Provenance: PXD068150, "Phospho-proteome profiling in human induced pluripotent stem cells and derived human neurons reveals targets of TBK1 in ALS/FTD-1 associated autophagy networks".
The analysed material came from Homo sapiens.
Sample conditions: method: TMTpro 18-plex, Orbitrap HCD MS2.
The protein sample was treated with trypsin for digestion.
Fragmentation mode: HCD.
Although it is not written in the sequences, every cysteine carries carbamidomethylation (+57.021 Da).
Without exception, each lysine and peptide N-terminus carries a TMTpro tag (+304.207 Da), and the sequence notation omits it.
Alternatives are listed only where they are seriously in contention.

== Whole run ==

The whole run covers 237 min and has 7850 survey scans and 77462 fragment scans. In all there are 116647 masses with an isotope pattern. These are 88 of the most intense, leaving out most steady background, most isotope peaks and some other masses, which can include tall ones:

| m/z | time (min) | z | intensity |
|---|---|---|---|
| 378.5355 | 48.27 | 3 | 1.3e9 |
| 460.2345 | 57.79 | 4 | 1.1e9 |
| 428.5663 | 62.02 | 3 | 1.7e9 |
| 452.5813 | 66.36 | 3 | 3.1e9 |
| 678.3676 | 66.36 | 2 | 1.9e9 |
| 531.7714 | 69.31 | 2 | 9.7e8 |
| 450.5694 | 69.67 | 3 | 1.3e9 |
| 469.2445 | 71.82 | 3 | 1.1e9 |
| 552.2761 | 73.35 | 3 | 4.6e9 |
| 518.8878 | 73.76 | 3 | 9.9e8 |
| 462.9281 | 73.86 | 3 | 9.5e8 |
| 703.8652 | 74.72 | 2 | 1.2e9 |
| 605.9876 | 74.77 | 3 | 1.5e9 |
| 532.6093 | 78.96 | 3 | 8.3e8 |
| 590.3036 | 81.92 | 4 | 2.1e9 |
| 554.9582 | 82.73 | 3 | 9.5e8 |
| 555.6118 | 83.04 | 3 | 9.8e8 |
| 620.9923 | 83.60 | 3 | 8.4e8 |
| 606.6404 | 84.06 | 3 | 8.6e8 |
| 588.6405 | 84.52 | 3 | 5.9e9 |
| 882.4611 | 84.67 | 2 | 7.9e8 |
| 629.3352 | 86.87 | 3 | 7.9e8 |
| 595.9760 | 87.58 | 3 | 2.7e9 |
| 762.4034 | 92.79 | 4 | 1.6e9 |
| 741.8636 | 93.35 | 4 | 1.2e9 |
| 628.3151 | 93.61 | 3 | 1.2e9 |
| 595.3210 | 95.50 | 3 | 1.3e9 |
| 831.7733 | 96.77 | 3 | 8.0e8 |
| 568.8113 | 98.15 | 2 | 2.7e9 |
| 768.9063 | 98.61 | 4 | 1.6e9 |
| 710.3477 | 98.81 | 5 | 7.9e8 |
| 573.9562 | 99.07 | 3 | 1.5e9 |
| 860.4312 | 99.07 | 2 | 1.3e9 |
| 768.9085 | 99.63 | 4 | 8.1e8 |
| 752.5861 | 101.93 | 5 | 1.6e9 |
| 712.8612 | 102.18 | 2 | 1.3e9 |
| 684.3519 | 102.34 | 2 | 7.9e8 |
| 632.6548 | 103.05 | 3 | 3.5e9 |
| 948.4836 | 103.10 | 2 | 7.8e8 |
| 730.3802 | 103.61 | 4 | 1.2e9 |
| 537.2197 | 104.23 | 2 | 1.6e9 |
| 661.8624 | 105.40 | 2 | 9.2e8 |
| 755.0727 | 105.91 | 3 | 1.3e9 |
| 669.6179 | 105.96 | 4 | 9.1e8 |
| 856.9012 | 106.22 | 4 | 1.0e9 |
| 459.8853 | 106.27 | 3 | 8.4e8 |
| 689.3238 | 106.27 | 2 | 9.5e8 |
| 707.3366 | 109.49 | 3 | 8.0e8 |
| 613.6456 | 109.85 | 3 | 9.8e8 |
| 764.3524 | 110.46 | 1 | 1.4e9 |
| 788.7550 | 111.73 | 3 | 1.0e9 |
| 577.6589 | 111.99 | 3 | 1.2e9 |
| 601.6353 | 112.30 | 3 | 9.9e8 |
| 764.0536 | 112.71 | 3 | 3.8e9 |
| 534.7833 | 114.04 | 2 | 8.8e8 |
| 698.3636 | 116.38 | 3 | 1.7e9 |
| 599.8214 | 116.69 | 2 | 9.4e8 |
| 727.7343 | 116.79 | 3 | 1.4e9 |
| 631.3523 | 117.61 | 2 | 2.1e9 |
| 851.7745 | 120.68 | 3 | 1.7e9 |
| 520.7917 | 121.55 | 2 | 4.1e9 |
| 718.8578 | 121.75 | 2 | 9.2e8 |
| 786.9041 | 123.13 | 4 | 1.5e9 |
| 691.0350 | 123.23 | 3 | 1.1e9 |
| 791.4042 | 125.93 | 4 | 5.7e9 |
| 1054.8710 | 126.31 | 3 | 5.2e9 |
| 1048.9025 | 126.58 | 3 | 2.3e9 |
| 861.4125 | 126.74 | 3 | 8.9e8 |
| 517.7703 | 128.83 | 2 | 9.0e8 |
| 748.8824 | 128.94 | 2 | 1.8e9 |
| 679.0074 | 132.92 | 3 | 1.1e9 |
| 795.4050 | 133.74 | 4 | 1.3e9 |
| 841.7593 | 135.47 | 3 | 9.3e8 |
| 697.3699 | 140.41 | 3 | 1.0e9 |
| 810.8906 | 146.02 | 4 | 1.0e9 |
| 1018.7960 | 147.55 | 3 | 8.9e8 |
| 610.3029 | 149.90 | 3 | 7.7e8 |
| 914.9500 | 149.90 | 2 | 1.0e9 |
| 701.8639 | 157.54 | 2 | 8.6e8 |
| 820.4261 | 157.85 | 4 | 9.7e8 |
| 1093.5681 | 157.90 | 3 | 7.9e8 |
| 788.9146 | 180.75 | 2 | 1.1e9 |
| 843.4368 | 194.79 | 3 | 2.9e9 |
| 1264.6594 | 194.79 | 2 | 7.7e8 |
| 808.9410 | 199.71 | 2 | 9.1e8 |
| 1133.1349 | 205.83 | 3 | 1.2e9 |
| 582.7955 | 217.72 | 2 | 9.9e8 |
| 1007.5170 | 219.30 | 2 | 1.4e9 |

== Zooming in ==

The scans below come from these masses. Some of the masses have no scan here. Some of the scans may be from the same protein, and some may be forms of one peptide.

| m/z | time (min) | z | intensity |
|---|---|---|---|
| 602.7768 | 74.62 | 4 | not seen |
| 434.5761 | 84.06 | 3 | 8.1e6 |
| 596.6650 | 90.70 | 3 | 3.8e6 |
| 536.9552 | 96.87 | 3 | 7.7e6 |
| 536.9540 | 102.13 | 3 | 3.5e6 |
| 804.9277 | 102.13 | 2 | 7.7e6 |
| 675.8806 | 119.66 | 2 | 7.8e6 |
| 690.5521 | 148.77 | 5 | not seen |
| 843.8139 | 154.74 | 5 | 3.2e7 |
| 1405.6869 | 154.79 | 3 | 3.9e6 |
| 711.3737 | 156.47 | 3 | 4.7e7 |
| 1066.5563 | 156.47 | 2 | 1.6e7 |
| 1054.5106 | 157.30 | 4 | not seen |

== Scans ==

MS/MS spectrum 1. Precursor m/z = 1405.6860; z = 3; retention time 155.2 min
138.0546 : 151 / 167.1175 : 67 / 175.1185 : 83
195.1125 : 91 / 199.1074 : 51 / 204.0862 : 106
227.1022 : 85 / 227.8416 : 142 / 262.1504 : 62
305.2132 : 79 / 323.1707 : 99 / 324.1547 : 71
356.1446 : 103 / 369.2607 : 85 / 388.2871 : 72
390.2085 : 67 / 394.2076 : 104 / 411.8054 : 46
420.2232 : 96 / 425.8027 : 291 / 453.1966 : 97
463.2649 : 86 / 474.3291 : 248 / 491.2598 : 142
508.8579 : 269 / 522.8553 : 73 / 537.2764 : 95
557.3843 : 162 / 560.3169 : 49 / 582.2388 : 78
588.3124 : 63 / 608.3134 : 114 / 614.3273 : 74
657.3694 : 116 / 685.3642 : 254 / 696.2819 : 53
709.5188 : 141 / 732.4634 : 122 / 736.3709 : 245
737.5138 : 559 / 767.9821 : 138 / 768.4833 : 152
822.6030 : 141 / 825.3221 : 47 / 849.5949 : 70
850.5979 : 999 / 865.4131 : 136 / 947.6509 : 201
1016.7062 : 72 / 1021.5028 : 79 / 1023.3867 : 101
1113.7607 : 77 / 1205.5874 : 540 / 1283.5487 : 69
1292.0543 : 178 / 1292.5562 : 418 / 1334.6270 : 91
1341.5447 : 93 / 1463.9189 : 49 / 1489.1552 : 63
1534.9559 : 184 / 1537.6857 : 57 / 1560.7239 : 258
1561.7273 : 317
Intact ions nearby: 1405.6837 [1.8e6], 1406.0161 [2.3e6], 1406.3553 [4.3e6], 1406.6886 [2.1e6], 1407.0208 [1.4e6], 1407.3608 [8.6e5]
Interpreted peaks:
int PP-CO	167.1175
y1	175.1185
int PP	195.1125
int PE-CO	199.1074
int PE	227.1022
y2	262.1504
tag ion	305.2132
int PPQ	323.1707
int PPE	324.1547
int PEE	356.1446
b1++	369.2607
y3	390.2085
int PPQA	394.2076
int PPPQ	420.2232
b2++	425.8027
int PPEE	453.1966
b3++	474.3291
int PPPQA	491.2598
b4++	522.8553
y4	537.2764
int PPEEE	582.2388
int PPPPQA	588.3124
y5	608.3134
int PPPPPQ	614.3273
int PPEEEN	696.2819
a1	709.5188
b8++	732.4634
y7	736.3709
b1	737.5138
b9++	767.9821
b9++ 13C	768.4833
a2	822.6030
b2	850.5979
y8	865.4131
b3	947.6509
y10	1021.5028
y12	1205.5874
y24-H3PO4++	1292.0543
y24-H3PO4++ 13C	1292.5562
y13	1334.6270
b8	1463.9189
b9	1534.9559
y15	1560.7239
y15 13C	1561.7273
Top candidate: KLPPPPPQAPPEEENES(ph)EPEEPSGVEGAAFQSR
Confidence: 99%
Protein: Lysine-specific histone demethylase 1A (KDM1A, O60341)

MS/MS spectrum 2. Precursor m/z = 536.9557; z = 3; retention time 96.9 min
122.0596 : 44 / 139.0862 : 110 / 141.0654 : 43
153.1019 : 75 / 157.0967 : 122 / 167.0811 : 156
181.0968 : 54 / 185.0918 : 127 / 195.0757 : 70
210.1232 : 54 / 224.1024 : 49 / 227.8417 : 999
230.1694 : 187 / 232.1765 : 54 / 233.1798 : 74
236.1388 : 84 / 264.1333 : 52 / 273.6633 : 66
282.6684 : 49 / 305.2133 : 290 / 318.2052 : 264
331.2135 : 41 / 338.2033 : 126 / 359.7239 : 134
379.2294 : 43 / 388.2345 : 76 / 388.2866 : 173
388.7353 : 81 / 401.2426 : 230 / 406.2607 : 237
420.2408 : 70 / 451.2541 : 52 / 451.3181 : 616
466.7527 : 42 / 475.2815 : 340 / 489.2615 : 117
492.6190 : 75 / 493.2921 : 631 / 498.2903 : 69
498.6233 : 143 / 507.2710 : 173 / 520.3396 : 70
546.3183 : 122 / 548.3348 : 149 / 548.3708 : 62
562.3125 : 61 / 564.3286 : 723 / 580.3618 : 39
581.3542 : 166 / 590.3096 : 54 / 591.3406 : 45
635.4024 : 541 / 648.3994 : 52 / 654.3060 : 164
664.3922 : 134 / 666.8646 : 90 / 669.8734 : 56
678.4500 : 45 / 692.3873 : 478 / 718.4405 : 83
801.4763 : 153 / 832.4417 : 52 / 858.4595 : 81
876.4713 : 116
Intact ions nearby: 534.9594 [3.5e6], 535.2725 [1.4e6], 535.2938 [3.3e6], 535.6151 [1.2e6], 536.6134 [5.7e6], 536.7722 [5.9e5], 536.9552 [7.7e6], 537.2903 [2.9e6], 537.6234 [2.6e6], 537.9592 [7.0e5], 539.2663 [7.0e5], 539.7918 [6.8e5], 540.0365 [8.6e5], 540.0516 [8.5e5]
Interpreted peaks:
int PS-CO	157.0967
int PS-H2O	167.0811
int PS	185.0918
tag ion	305.2133
y3++	318.2052
y4-H3PO4++	359.7239
b1	406.2607
y1	451.3181
b2-H2O	475.2815
b2	493.2921
y2-H2O	520.3396
b3-H2O	546.3183
b3	564.3286
y3	635.4024
a4	664.3922
b4	692.3873
y4-H3PO4	718.4405
b6-H3PO4	876.4713
Top candidate: TSAQTT(ph)PSK
Confidence: 98%
Protein: Centrosomal protein 43 (CEP43, O95684)

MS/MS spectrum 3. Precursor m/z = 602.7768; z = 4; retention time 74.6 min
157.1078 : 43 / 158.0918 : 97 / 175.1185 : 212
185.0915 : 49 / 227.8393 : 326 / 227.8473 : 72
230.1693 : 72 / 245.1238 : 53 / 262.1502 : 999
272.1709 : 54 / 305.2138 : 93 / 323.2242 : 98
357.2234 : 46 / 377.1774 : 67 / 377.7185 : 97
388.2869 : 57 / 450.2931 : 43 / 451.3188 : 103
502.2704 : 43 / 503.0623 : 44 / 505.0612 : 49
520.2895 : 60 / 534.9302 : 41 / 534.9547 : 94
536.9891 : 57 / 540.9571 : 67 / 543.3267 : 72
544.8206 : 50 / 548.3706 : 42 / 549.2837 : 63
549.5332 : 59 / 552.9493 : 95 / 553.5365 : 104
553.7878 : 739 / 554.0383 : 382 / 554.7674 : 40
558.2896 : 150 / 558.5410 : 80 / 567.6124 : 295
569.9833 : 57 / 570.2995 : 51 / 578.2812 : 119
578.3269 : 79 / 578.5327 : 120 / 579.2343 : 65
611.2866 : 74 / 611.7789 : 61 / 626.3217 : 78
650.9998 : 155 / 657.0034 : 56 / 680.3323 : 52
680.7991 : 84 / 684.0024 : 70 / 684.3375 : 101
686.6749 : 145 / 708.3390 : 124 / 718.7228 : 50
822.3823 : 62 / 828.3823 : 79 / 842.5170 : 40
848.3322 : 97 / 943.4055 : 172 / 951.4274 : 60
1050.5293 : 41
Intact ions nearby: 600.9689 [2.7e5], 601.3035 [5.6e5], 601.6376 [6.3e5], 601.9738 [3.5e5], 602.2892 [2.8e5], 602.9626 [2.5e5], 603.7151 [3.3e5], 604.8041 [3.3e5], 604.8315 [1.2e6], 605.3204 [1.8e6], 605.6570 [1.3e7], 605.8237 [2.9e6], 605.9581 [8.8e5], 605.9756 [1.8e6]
Interpreted peaks:
y1-H2O	157.1078
y1-NH3	158.0918
y1	175.1185
y2-NH3	245.1238
y2	262.1502
tag ion	305.2138
y3	377.1774
precursor-H3PO4++++	578.2812
precursor-H3PO4++++ 13C	578.5327
y5	611.2866
y10++	611.7789
y6	708.3390
y7	822.3823
y8	951.4274
Top candidate: KDS(ph)S(ph)DRENPPHDSR
Confidence: 99%
Protein: Protein Jade-3 (JADE3, Q92613)

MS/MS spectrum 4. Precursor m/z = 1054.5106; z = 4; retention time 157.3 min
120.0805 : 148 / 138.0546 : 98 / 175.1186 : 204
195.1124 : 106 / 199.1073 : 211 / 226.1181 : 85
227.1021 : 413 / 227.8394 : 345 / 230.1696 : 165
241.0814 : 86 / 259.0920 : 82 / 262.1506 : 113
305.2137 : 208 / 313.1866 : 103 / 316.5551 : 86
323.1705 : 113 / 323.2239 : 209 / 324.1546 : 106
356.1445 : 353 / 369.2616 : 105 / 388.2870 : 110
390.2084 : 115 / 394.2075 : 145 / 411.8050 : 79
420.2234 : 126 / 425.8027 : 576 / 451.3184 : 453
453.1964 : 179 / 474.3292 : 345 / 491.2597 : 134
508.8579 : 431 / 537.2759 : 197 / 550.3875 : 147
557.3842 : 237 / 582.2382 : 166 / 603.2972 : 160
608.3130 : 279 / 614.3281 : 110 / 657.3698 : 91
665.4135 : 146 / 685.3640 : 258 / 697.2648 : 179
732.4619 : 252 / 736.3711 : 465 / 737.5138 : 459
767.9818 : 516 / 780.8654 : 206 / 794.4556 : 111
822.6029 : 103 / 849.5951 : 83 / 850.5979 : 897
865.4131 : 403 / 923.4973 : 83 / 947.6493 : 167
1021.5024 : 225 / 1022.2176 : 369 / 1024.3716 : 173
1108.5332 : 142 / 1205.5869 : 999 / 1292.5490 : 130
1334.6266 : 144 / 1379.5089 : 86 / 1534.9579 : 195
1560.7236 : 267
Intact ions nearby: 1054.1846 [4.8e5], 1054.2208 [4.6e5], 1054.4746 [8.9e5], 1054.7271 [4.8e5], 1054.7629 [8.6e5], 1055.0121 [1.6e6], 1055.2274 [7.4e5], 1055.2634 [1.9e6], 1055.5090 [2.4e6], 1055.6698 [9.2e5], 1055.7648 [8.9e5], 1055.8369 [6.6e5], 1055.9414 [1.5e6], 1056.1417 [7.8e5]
Same neutral mass as scan 1, at another charge, but 2 min later. The peaks in common include that scan's y4, y5, y7, y8, y10, y12, y13 and y15.
Interpreted peaks:
F immonium	120.0805
y1	175.1186
int PP	195.1124
int PE-CO	199.1073
int PQ	226.1181
int PE	227.1021
int EE-H2O	241.0814
int EE	259.0920
y2	262.1506
tag ion	305.2137
int PPQ	323.1705
int PPE	324.1546
int PEE	356.1445
b1++	369.2616
y3	390.2084
int PPQA	394.2075
int PPPQ	420.2234
b2++	425.8027
int PPEE	453.1964
b3++	474.3292
int PPPQA	491.2597
y4	537.2759
int PPEEE	582.2382
y12++	603.2972
y5	608.3130
int PPPPPQ	614.3281
b8++	732.4619
y7	736.3711
b1	737.5138
b9++	767.9818
y15++	780.8654
a2	822.6029
b2	850.5979
y8	865.4131
b3	947.6493
y10	1021.5024
y11	1108.5332
y12	1205.5869
y13	1334.6266
b9	1534.9579
y15	1560.7236
Top candidate: KLPPPPPQAPPEEENES(ph)EPEEPSGVEGAAFQSR
Confidence: 99%
Protein: Lysine-specific histone demethylase 1A (KDM1A, O60341)

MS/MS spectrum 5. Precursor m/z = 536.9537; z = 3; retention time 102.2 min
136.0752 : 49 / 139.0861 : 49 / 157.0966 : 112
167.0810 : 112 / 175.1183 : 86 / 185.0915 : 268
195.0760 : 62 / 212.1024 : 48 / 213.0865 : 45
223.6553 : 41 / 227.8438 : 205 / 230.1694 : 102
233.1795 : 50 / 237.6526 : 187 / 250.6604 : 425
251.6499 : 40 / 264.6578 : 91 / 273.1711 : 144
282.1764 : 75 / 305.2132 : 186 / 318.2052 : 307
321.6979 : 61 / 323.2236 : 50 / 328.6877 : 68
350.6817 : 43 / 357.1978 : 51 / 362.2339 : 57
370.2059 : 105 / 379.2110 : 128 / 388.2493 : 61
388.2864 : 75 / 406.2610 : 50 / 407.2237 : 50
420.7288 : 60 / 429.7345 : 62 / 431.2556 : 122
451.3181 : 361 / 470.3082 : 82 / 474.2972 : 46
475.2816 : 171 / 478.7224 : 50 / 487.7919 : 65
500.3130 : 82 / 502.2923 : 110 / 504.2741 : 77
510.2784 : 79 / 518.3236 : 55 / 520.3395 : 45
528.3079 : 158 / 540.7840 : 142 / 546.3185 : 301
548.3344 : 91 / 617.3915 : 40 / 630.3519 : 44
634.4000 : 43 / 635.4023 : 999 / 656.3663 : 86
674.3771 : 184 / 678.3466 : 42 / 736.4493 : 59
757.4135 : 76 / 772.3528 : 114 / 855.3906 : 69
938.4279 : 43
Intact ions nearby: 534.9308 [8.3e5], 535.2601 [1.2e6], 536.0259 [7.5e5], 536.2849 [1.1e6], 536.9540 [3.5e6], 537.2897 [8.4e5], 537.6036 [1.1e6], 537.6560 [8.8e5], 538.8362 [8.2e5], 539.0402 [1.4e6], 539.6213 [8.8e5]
The same precursor as scan 2, but 5 min later. A modification may sit on another residue here, which would move the fragments between the two sites. Recurring here: scan 2's b1, y1, y3 and y3++.
Interpreted peaks:
tag ion	305.2132
y3++	318.2052
b1	406.2610
y1	451.3181
b2-H3PO4	475.2816
y2-H2O	520.3395
b3-H3PO4	546.3185
y3-H2O	617.3915
y3	635.4023
b4-H3PO4	674.3771
y4	736.4493
b4	772.3528
b5-H2O	855.3906
Top candidate: TS(ph)AQTTPSK
Confidence: 95%
Protein: Centrosomal protein 43 (CEP43, O95684)

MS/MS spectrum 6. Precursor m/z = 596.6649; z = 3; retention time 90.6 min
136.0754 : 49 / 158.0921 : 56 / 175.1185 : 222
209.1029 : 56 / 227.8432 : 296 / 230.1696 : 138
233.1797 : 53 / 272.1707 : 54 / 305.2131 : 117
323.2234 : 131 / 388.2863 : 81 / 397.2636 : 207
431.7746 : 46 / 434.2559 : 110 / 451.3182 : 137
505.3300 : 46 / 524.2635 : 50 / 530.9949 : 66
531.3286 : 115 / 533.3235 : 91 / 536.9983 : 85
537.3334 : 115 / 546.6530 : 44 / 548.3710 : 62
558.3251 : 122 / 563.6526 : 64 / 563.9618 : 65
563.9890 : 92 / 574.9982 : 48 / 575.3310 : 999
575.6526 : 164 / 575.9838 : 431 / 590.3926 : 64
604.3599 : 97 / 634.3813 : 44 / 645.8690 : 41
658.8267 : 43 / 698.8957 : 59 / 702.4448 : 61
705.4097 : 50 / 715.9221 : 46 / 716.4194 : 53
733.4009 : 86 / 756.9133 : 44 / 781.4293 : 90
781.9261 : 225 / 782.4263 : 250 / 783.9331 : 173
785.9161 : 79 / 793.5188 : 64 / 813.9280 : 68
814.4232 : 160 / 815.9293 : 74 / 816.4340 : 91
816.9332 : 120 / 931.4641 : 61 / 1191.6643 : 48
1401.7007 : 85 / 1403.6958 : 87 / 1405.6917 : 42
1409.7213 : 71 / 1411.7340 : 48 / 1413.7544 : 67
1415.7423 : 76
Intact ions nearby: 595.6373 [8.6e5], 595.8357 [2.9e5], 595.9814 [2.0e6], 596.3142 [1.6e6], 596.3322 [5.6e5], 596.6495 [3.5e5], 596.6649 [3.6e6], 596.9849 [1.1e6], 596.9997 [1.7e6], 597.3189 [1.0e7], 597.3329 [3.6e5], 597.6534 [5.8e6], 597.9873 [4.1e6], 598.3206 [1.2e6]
Interpreted peaks:
y1-NH3	158.0921
y1	175.1185
tag ion	305.2131
y4++	397.2636
b1	434.2559
a2	505.3300
b2	533.3235
precursor-CH4SO+++	575.3310
y2-NH3	590.3926
b3	604.3599
a4	705.4097
b4	733.4009
y4	793.5188
b5-CH4SO	816.4340
b6-CH4SO	931.4641
y8-CH4SO	1191.6643
Top candidate: EVAEM(ox)DSVKR
Confidence: 90%
Protein: Epiplakin (EPPK1, P58107)

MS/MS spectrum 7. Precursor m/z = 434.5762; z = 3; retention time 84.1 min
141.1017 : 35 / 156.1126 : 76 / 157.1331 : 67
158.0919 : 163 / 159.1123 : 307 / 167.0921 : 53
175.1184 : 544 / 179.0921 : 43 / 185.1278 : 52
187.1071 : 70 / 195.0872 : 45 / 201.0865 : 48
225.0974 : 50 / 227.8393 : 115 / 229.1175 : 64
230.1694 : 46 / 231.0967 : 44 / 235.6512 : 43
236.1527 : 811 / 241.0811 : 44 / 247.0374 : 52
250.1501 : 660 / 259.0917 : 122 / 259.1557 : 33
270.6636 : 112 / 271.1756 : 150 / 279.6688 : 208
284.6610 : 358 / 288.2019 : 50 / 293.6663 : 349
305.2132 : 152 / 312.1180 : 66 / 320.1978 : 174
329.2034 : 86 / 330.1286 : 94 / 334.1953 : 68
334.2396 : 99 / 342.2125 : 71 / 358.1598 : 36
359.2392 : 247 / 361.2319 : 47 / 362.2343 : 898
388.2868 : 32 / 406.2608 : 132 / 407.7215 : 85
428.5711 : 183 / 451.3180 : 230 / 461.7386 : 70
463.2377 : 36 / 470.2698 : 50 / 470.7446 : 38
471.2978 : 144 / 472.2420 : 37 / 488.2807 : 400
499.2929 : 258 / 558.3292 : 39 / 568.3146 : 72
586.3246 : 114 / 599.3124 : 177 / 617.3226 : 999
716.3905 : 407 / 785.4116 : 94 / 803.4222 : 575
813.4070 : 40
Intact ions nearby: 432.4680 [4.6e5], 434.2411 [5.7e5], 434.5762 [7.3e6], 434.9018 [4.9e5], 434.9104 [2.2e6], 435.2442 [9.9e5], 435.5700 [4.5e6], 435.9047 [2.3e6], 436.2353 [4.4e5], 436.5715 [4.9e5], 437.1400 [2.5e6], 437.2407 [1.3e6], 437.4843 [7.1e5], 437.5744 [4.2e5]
Interpreted peaks:
int AL-CO	157.1331
y1-NH3	158.0919
int SV-CO	159.1123
y1	175.1184
int AL	185.1278
int SV	187.1071
int EA	201.0865
int HS	225.0974
int VE	229.1175
int EE-CO	231.0967
int EE-H2O	241.0811
b2++	250.1501
int EE	259.0917
y2-NH3	271.1756
b3-H2O++	284.6610
y2	288.2019
b3++	293.6663
tag ion	305.2132
int EEA-H2O	312.1180
int EEA	330.1286
b4-H2O++	334.1953
a1	334.2396
y3-NH3	342.2125
int VEE	358.1598
y3	359.2392
b1	362.2343
b5++	407.7215
precursor-H2O+++	428.5711
y8-H2O++	461.7386
b6-H2O++	463.2377
y4-H2O	470.2698
y8++	470.7446
a2	471.2978
b6++	472.2420
y4	488.2807
b2	499.2929
a3	558.3292
b3-H2O	568.3146
b3	586.3246
y5-H2O	599.3124
y5	617.3226
y6	716.3905
y7-H2O	785.4116
y7	803.4222
Top candidate: GHSVEEALR
Confidence: 99%
Protein: Epiplakin (EPPK1, P58107)

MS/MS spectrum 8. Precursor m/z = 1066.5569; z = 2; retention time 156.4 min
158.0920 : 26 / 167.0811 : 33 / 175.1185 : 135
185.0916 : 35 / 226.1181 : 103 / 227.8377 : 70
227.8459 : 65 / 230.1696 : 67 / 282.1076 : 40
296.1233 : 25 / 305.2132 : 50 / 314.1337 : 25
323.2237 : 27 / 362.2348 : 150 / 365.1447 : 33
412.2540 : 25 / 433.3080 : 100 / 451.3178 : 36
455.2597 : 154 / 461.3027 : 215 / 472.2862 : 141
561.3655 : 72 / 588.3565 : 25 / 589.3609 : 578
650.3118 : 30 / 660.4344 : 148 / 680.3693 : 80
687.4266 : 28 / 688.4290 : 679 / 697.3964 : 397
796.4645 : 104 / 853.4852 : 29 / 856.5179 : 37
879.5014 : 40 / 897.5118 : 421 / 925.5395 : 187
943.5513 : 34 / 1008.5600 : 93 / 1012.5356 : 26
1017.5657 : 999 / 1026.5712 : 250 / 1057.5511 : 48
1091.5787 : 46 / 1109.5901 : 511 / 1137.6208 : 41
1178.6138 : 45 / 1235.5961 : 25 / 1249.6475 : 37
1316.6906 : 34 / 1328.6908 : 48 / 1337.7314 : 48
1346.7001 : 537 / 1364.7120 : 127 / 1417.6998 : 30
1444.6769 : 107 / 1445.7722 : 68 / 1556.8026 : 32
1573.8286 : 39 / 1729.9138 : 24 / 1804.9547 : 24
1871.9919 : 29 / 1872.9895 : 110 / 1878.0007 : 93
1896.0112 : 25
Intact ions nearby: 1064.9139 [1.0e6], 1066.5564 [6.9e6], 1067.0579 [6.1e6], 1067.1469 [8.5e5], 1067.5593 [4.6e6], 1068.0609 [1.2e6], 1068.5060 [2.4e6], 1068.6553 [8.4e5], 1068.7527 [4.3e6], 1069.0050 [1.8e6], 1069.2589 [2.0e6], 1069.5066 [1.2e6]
Interpreted peaks:
y1-NH3	158.0920
int PS-H2O	167.0811
y1	175.1185
int PS	185.0916
int PQ	226.1181
int PDT-H2O	296.1233
tag ion	305.2132
int PDT	314.1337
b1	362.2348
a2	433.3080
y4-NH3	455.2597
b2	461.3027
y4	472.2862
a3	561.3655
b3	589.3609
a4	660.4344
y6-NH3	680.3693
b4	688.4290
y6	697.3964
y7	796.4645
b6	856.5179
y8-H2O	879.5014
y8	897.5118
b7-H3PO4	925.5395
y9	1012.5356
precursor-H3PO4++	1017.5657
precursor-H2O++	1057.5511
y10-H2O	1091.5787
y10	1109.5901
b9-H3PO4	1137.6208
y11-H3PO4	1178.6138
b9	1235.5961
y12-H3PO4	1249.6475
b11-H3PO4	1337.7314
y13-H3PO4	1346.7001
b11-H2O	1417.6998
y13	1444.6769
y14-H3PO4	1445.7722
y15-H3PO4	1573.8286
Top candidate: GVQVPAS(ph)PDTVPQPSLR
Confidence: 99%
Protein: Protein Jade-3 (JADE3, Q92613)

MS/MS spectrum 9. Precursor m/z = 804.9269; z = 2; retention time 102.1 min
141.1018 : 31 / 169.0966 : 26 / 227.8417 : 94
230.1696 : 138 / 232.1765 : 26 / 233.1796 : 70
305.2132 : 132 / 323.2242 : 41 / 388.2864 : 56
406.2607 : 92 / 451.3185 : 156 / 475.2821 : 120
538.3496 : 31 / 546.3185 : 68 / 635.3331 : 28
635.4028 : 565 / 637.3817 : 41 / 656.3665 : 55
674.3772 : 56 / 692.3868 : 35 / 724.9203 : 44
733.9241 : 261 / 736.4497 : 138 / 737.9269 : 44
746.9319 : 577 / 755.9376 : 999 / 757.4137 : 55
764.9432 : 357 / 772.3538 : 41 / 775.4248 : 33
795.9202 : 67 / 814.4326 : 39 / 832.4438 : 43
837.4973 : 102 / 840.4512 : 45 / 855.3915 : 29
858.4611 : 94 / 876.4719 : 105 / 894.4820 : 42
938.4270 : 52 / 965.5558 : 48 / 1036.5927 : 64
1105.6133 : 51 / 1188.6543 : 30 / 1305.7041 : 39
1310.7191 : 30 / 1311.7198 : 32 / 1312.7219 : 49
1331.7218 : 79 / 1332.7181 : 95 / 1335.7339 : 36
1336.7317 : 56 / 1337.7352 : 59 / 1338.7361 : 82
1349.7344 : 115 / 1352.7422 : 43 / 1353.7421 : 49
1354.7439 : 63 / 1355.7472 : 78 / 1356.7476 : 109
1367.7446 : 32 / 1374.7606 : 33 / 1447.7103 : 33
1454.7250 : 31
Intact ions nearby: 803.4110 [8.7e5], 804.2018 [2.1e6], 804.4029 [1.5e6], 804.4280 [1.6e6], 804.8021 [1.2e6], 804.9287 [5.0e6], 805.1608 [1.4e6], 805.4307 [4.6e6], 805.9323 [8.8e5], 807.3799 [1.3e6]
The same neutral mass as scan 5, at another charge and at about the same time. The peaks in common include that scan's b1, b4, y1, y3 and y4.
Interpreted peaks:
tag ion	305.2132
b1	406.2607
y1	451.3185
b2-H3PO4	475.2821
y2	538.3496
b3-H3PO4	546.3185
y3	635.4028
b4-H3PO4	674.3772
y4	736.4497
precursor-H3PO4++	755.9376
b4	772.3538
b5-H3PO4	775.4248
precursor-H2O++	795.9202
y5	837.4973
b5-H2O	855.3915
b6-H3PO4	876.4719
y6	965.5558
y7	1036.5927
y8-H3PO4	1105.6133
Top candidate: TS(ph)AQTTPSK
Confidence: 99%
Protein: Centrosomal protein 43 (CEP43, O95684)

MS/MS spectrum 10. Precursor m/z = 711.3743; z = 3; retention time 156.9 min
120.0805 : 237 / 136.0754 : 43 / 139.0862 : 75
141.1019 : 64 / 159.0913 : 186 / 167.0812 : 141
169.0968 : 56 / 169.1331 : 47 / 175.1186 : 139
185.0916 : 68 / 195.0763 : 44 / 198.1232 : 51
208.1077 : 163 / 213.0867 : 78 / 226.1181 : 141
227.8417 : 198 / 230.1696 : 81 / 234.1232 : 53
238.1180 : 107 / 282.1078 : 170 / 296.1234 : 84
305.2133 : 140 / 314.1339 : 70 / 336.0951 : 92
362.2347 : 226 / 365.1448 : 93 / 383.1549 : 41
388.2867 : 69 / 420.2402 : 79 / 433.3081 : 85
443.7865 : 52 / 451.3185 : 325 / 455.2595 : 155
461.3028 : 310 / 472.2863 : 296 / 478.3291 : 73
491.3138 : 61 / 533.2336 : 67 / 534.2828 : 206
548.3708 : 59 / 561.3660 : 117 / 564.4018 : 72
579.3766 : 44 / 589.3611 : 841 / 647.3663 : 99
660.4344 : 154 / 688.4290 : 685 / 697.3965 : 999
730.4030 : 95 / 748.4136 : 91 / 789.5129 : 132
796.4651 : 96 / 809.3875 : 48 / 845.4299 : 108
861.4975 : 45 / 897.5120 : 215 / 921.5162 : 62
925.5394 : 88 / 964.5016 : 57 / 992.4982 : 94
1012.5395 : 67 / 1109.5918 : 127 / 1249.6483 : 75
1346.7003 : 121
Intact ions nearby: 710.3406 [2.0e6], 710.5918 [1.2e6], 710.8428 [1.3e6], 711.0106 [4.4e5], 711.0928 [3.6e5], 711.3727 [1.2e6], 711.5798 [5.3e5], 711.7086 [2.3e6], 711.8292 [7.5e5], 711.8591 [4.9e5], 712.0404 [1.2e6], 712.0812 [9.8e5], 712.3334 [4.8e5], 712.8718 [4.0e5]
Same neutral mass as scan 8, in a different charge state. Shared peaks include scan 8's b4, y1, y4, y6, y7, y8, y9 and y10.
Interpreted peaks:
int PA-CO	141.1019
int PS-H2O	167.0812
int PA	169.0968
y1	175.1186
int PS	185.0916
int PQ-CO	198.1232
int PD	213.0867
int PQ	226.1181
int PDT-H2O	296.1234
tag ion	305.2133
int PDT	314.1339
int PAS(ph)	336.0951
b1	362.2347
a2	433.3081
y4-NH3	455.2595
b2	461.3028
y4	472.2863
a3	561.3660
b3	589.3611
a4	660.4344
b4	688.4290
y6	697.3965
y7	796.4651
y8	897.5120
b7-H3PO4	925.5394
y9	1012.5395
y10	1109.5918
y12-H3PO4	1249.6483
y13-H3PO4	1346.7003
Top candidate: GVQVPAS(ph)PDTVPQPSLR
Confidence: 99%
Protein: Protein Jade-3 (JADE3, Q92613)

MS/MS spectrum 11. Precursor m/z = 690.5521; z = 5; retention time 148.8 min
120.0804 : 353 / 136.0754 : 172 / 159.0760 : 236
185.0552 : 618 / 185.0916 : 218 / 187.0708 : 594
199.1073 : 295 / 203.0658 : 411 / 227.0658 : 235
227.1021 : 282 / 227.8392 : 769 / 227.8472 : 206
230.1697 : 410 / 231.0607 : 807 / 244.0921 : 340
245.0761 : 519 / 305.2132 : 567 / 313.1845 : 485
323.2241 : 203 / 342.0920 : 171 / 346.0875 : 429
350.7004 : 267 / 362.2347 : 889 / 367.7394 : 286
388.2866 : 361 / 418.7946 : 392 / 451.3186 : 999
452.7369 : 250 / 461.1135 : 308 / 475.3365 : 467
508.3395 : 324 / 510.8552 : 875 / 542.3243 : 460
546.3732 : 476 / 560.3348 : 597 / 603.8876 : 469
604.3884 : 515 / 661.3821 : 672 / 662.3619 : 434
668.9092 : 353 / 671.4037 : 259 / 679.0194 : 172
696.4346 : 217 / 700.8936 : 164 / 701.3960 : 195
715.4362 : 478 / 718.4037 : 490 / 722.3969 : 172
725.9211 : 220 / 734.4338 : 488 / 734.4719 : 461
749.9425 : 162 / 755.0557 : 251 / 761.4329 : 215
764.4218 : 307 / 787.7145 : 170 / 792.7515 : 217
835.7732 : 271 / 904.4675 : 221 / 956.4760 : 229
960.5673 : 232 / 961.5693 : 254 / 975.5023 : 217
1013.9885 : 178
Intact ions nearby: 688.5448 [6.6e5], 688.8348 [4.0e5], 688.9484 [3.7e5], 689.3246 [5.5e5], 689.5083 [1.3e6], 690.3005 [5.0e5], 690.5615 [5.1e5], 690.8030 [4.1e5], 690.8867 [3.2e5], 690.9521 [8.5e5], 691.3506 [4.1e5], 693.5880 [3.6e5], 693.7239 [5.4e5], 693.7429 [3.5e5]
Interpreted peaks:
int GEG	244.0921
tag ion	305.2132
b1	362.2347
y1	451.3186
y2	508.3395
b3-H2O	542.3243
b3	560.3348
b4	661.3821
y8-H3PO4++	715.4362
b5	718.4037
y4	734.4338
y8++	764.4218
y15+++	787.7145
b7	904.4675
b8	975.5023
Top candidate: GPTTGEGALDLSDVHS(ph)PPKS(ph)PEGK
Confidence: 75%
Could also be: GPTTGEGALDLS(ph)DVHSPPKS(ph)PEGK - 15%
Too few site-determining ions to place the modification firmly.
Protein: Centrosomal protein 43 (CEP43, O95684)

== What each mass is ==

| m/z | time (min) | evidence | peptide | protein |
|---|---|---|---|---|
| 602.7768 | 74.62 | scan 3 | KDS(ph)S(ph)DRENPPHDSR | JADE3 |
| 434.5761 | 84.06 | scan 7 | GHSVEEALR | EPPK1 |
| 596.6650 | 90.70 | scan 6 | EVAEM(ox)DSVKR | EPPK1 |
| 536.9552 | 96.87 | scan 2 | TSAQTT(ph)PSK | CEP43 |
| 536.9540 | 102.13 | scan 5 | TS(ph)AQTTPSK | CEP43 |
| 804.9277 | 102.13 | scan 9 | TS(ph)AQTTPSK | CEP43 |
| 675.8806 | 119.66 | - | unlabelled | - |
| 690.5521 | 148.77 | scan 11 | GPTTGEGALDLSDVHS(ph)PPKS(ph)PEGK (site uncertain) | CEP43 |
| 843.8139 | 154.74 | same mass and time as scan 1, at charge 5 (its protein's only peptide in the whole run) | KLPPPPPQAPPEEENES(ph)EPEEPSGVEGAAFQSR | KDM1A (rests on one peptide) |
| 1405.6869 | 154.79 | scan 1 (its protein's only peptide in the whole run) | KLPPPPPQAPPEEENES(ph)EPEEPSGVEGAAFQSR | KDM1A (rests on one peptide) |
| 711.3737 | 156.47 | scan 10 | GVQVPAS(ph)PDTVPQPSLR | JADE3 |
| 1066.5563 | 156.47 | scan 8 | GVQVPAS(ph)PDTVPQPSLR | JADE3 |
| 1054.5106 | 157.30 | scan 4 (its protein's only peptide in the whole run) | KLPPPPPQAPPEEENES(ph)EPEEPSGVEGAAFQSR | KDM1A (rests on one peptide) |

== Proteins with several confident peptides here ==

- Scans 2, 5, 9 and 11: 2 peptides of Centrosomal protein 43 (CEP43, O95684). These scans cover residues 141-173 of its 399 residues.
- Scans 3, 8 and 10: 2 peptides of Protein Jade-3 (JADE3, Q92613). These scans cover residues 79-95 and 791-804 of its 823 residues.
- Scans 6 and 7: 2 peptides of Epiplakin (EPPK1, P58107). These scans cover residues 661-669 and 1556-1565 of its 5088 residues.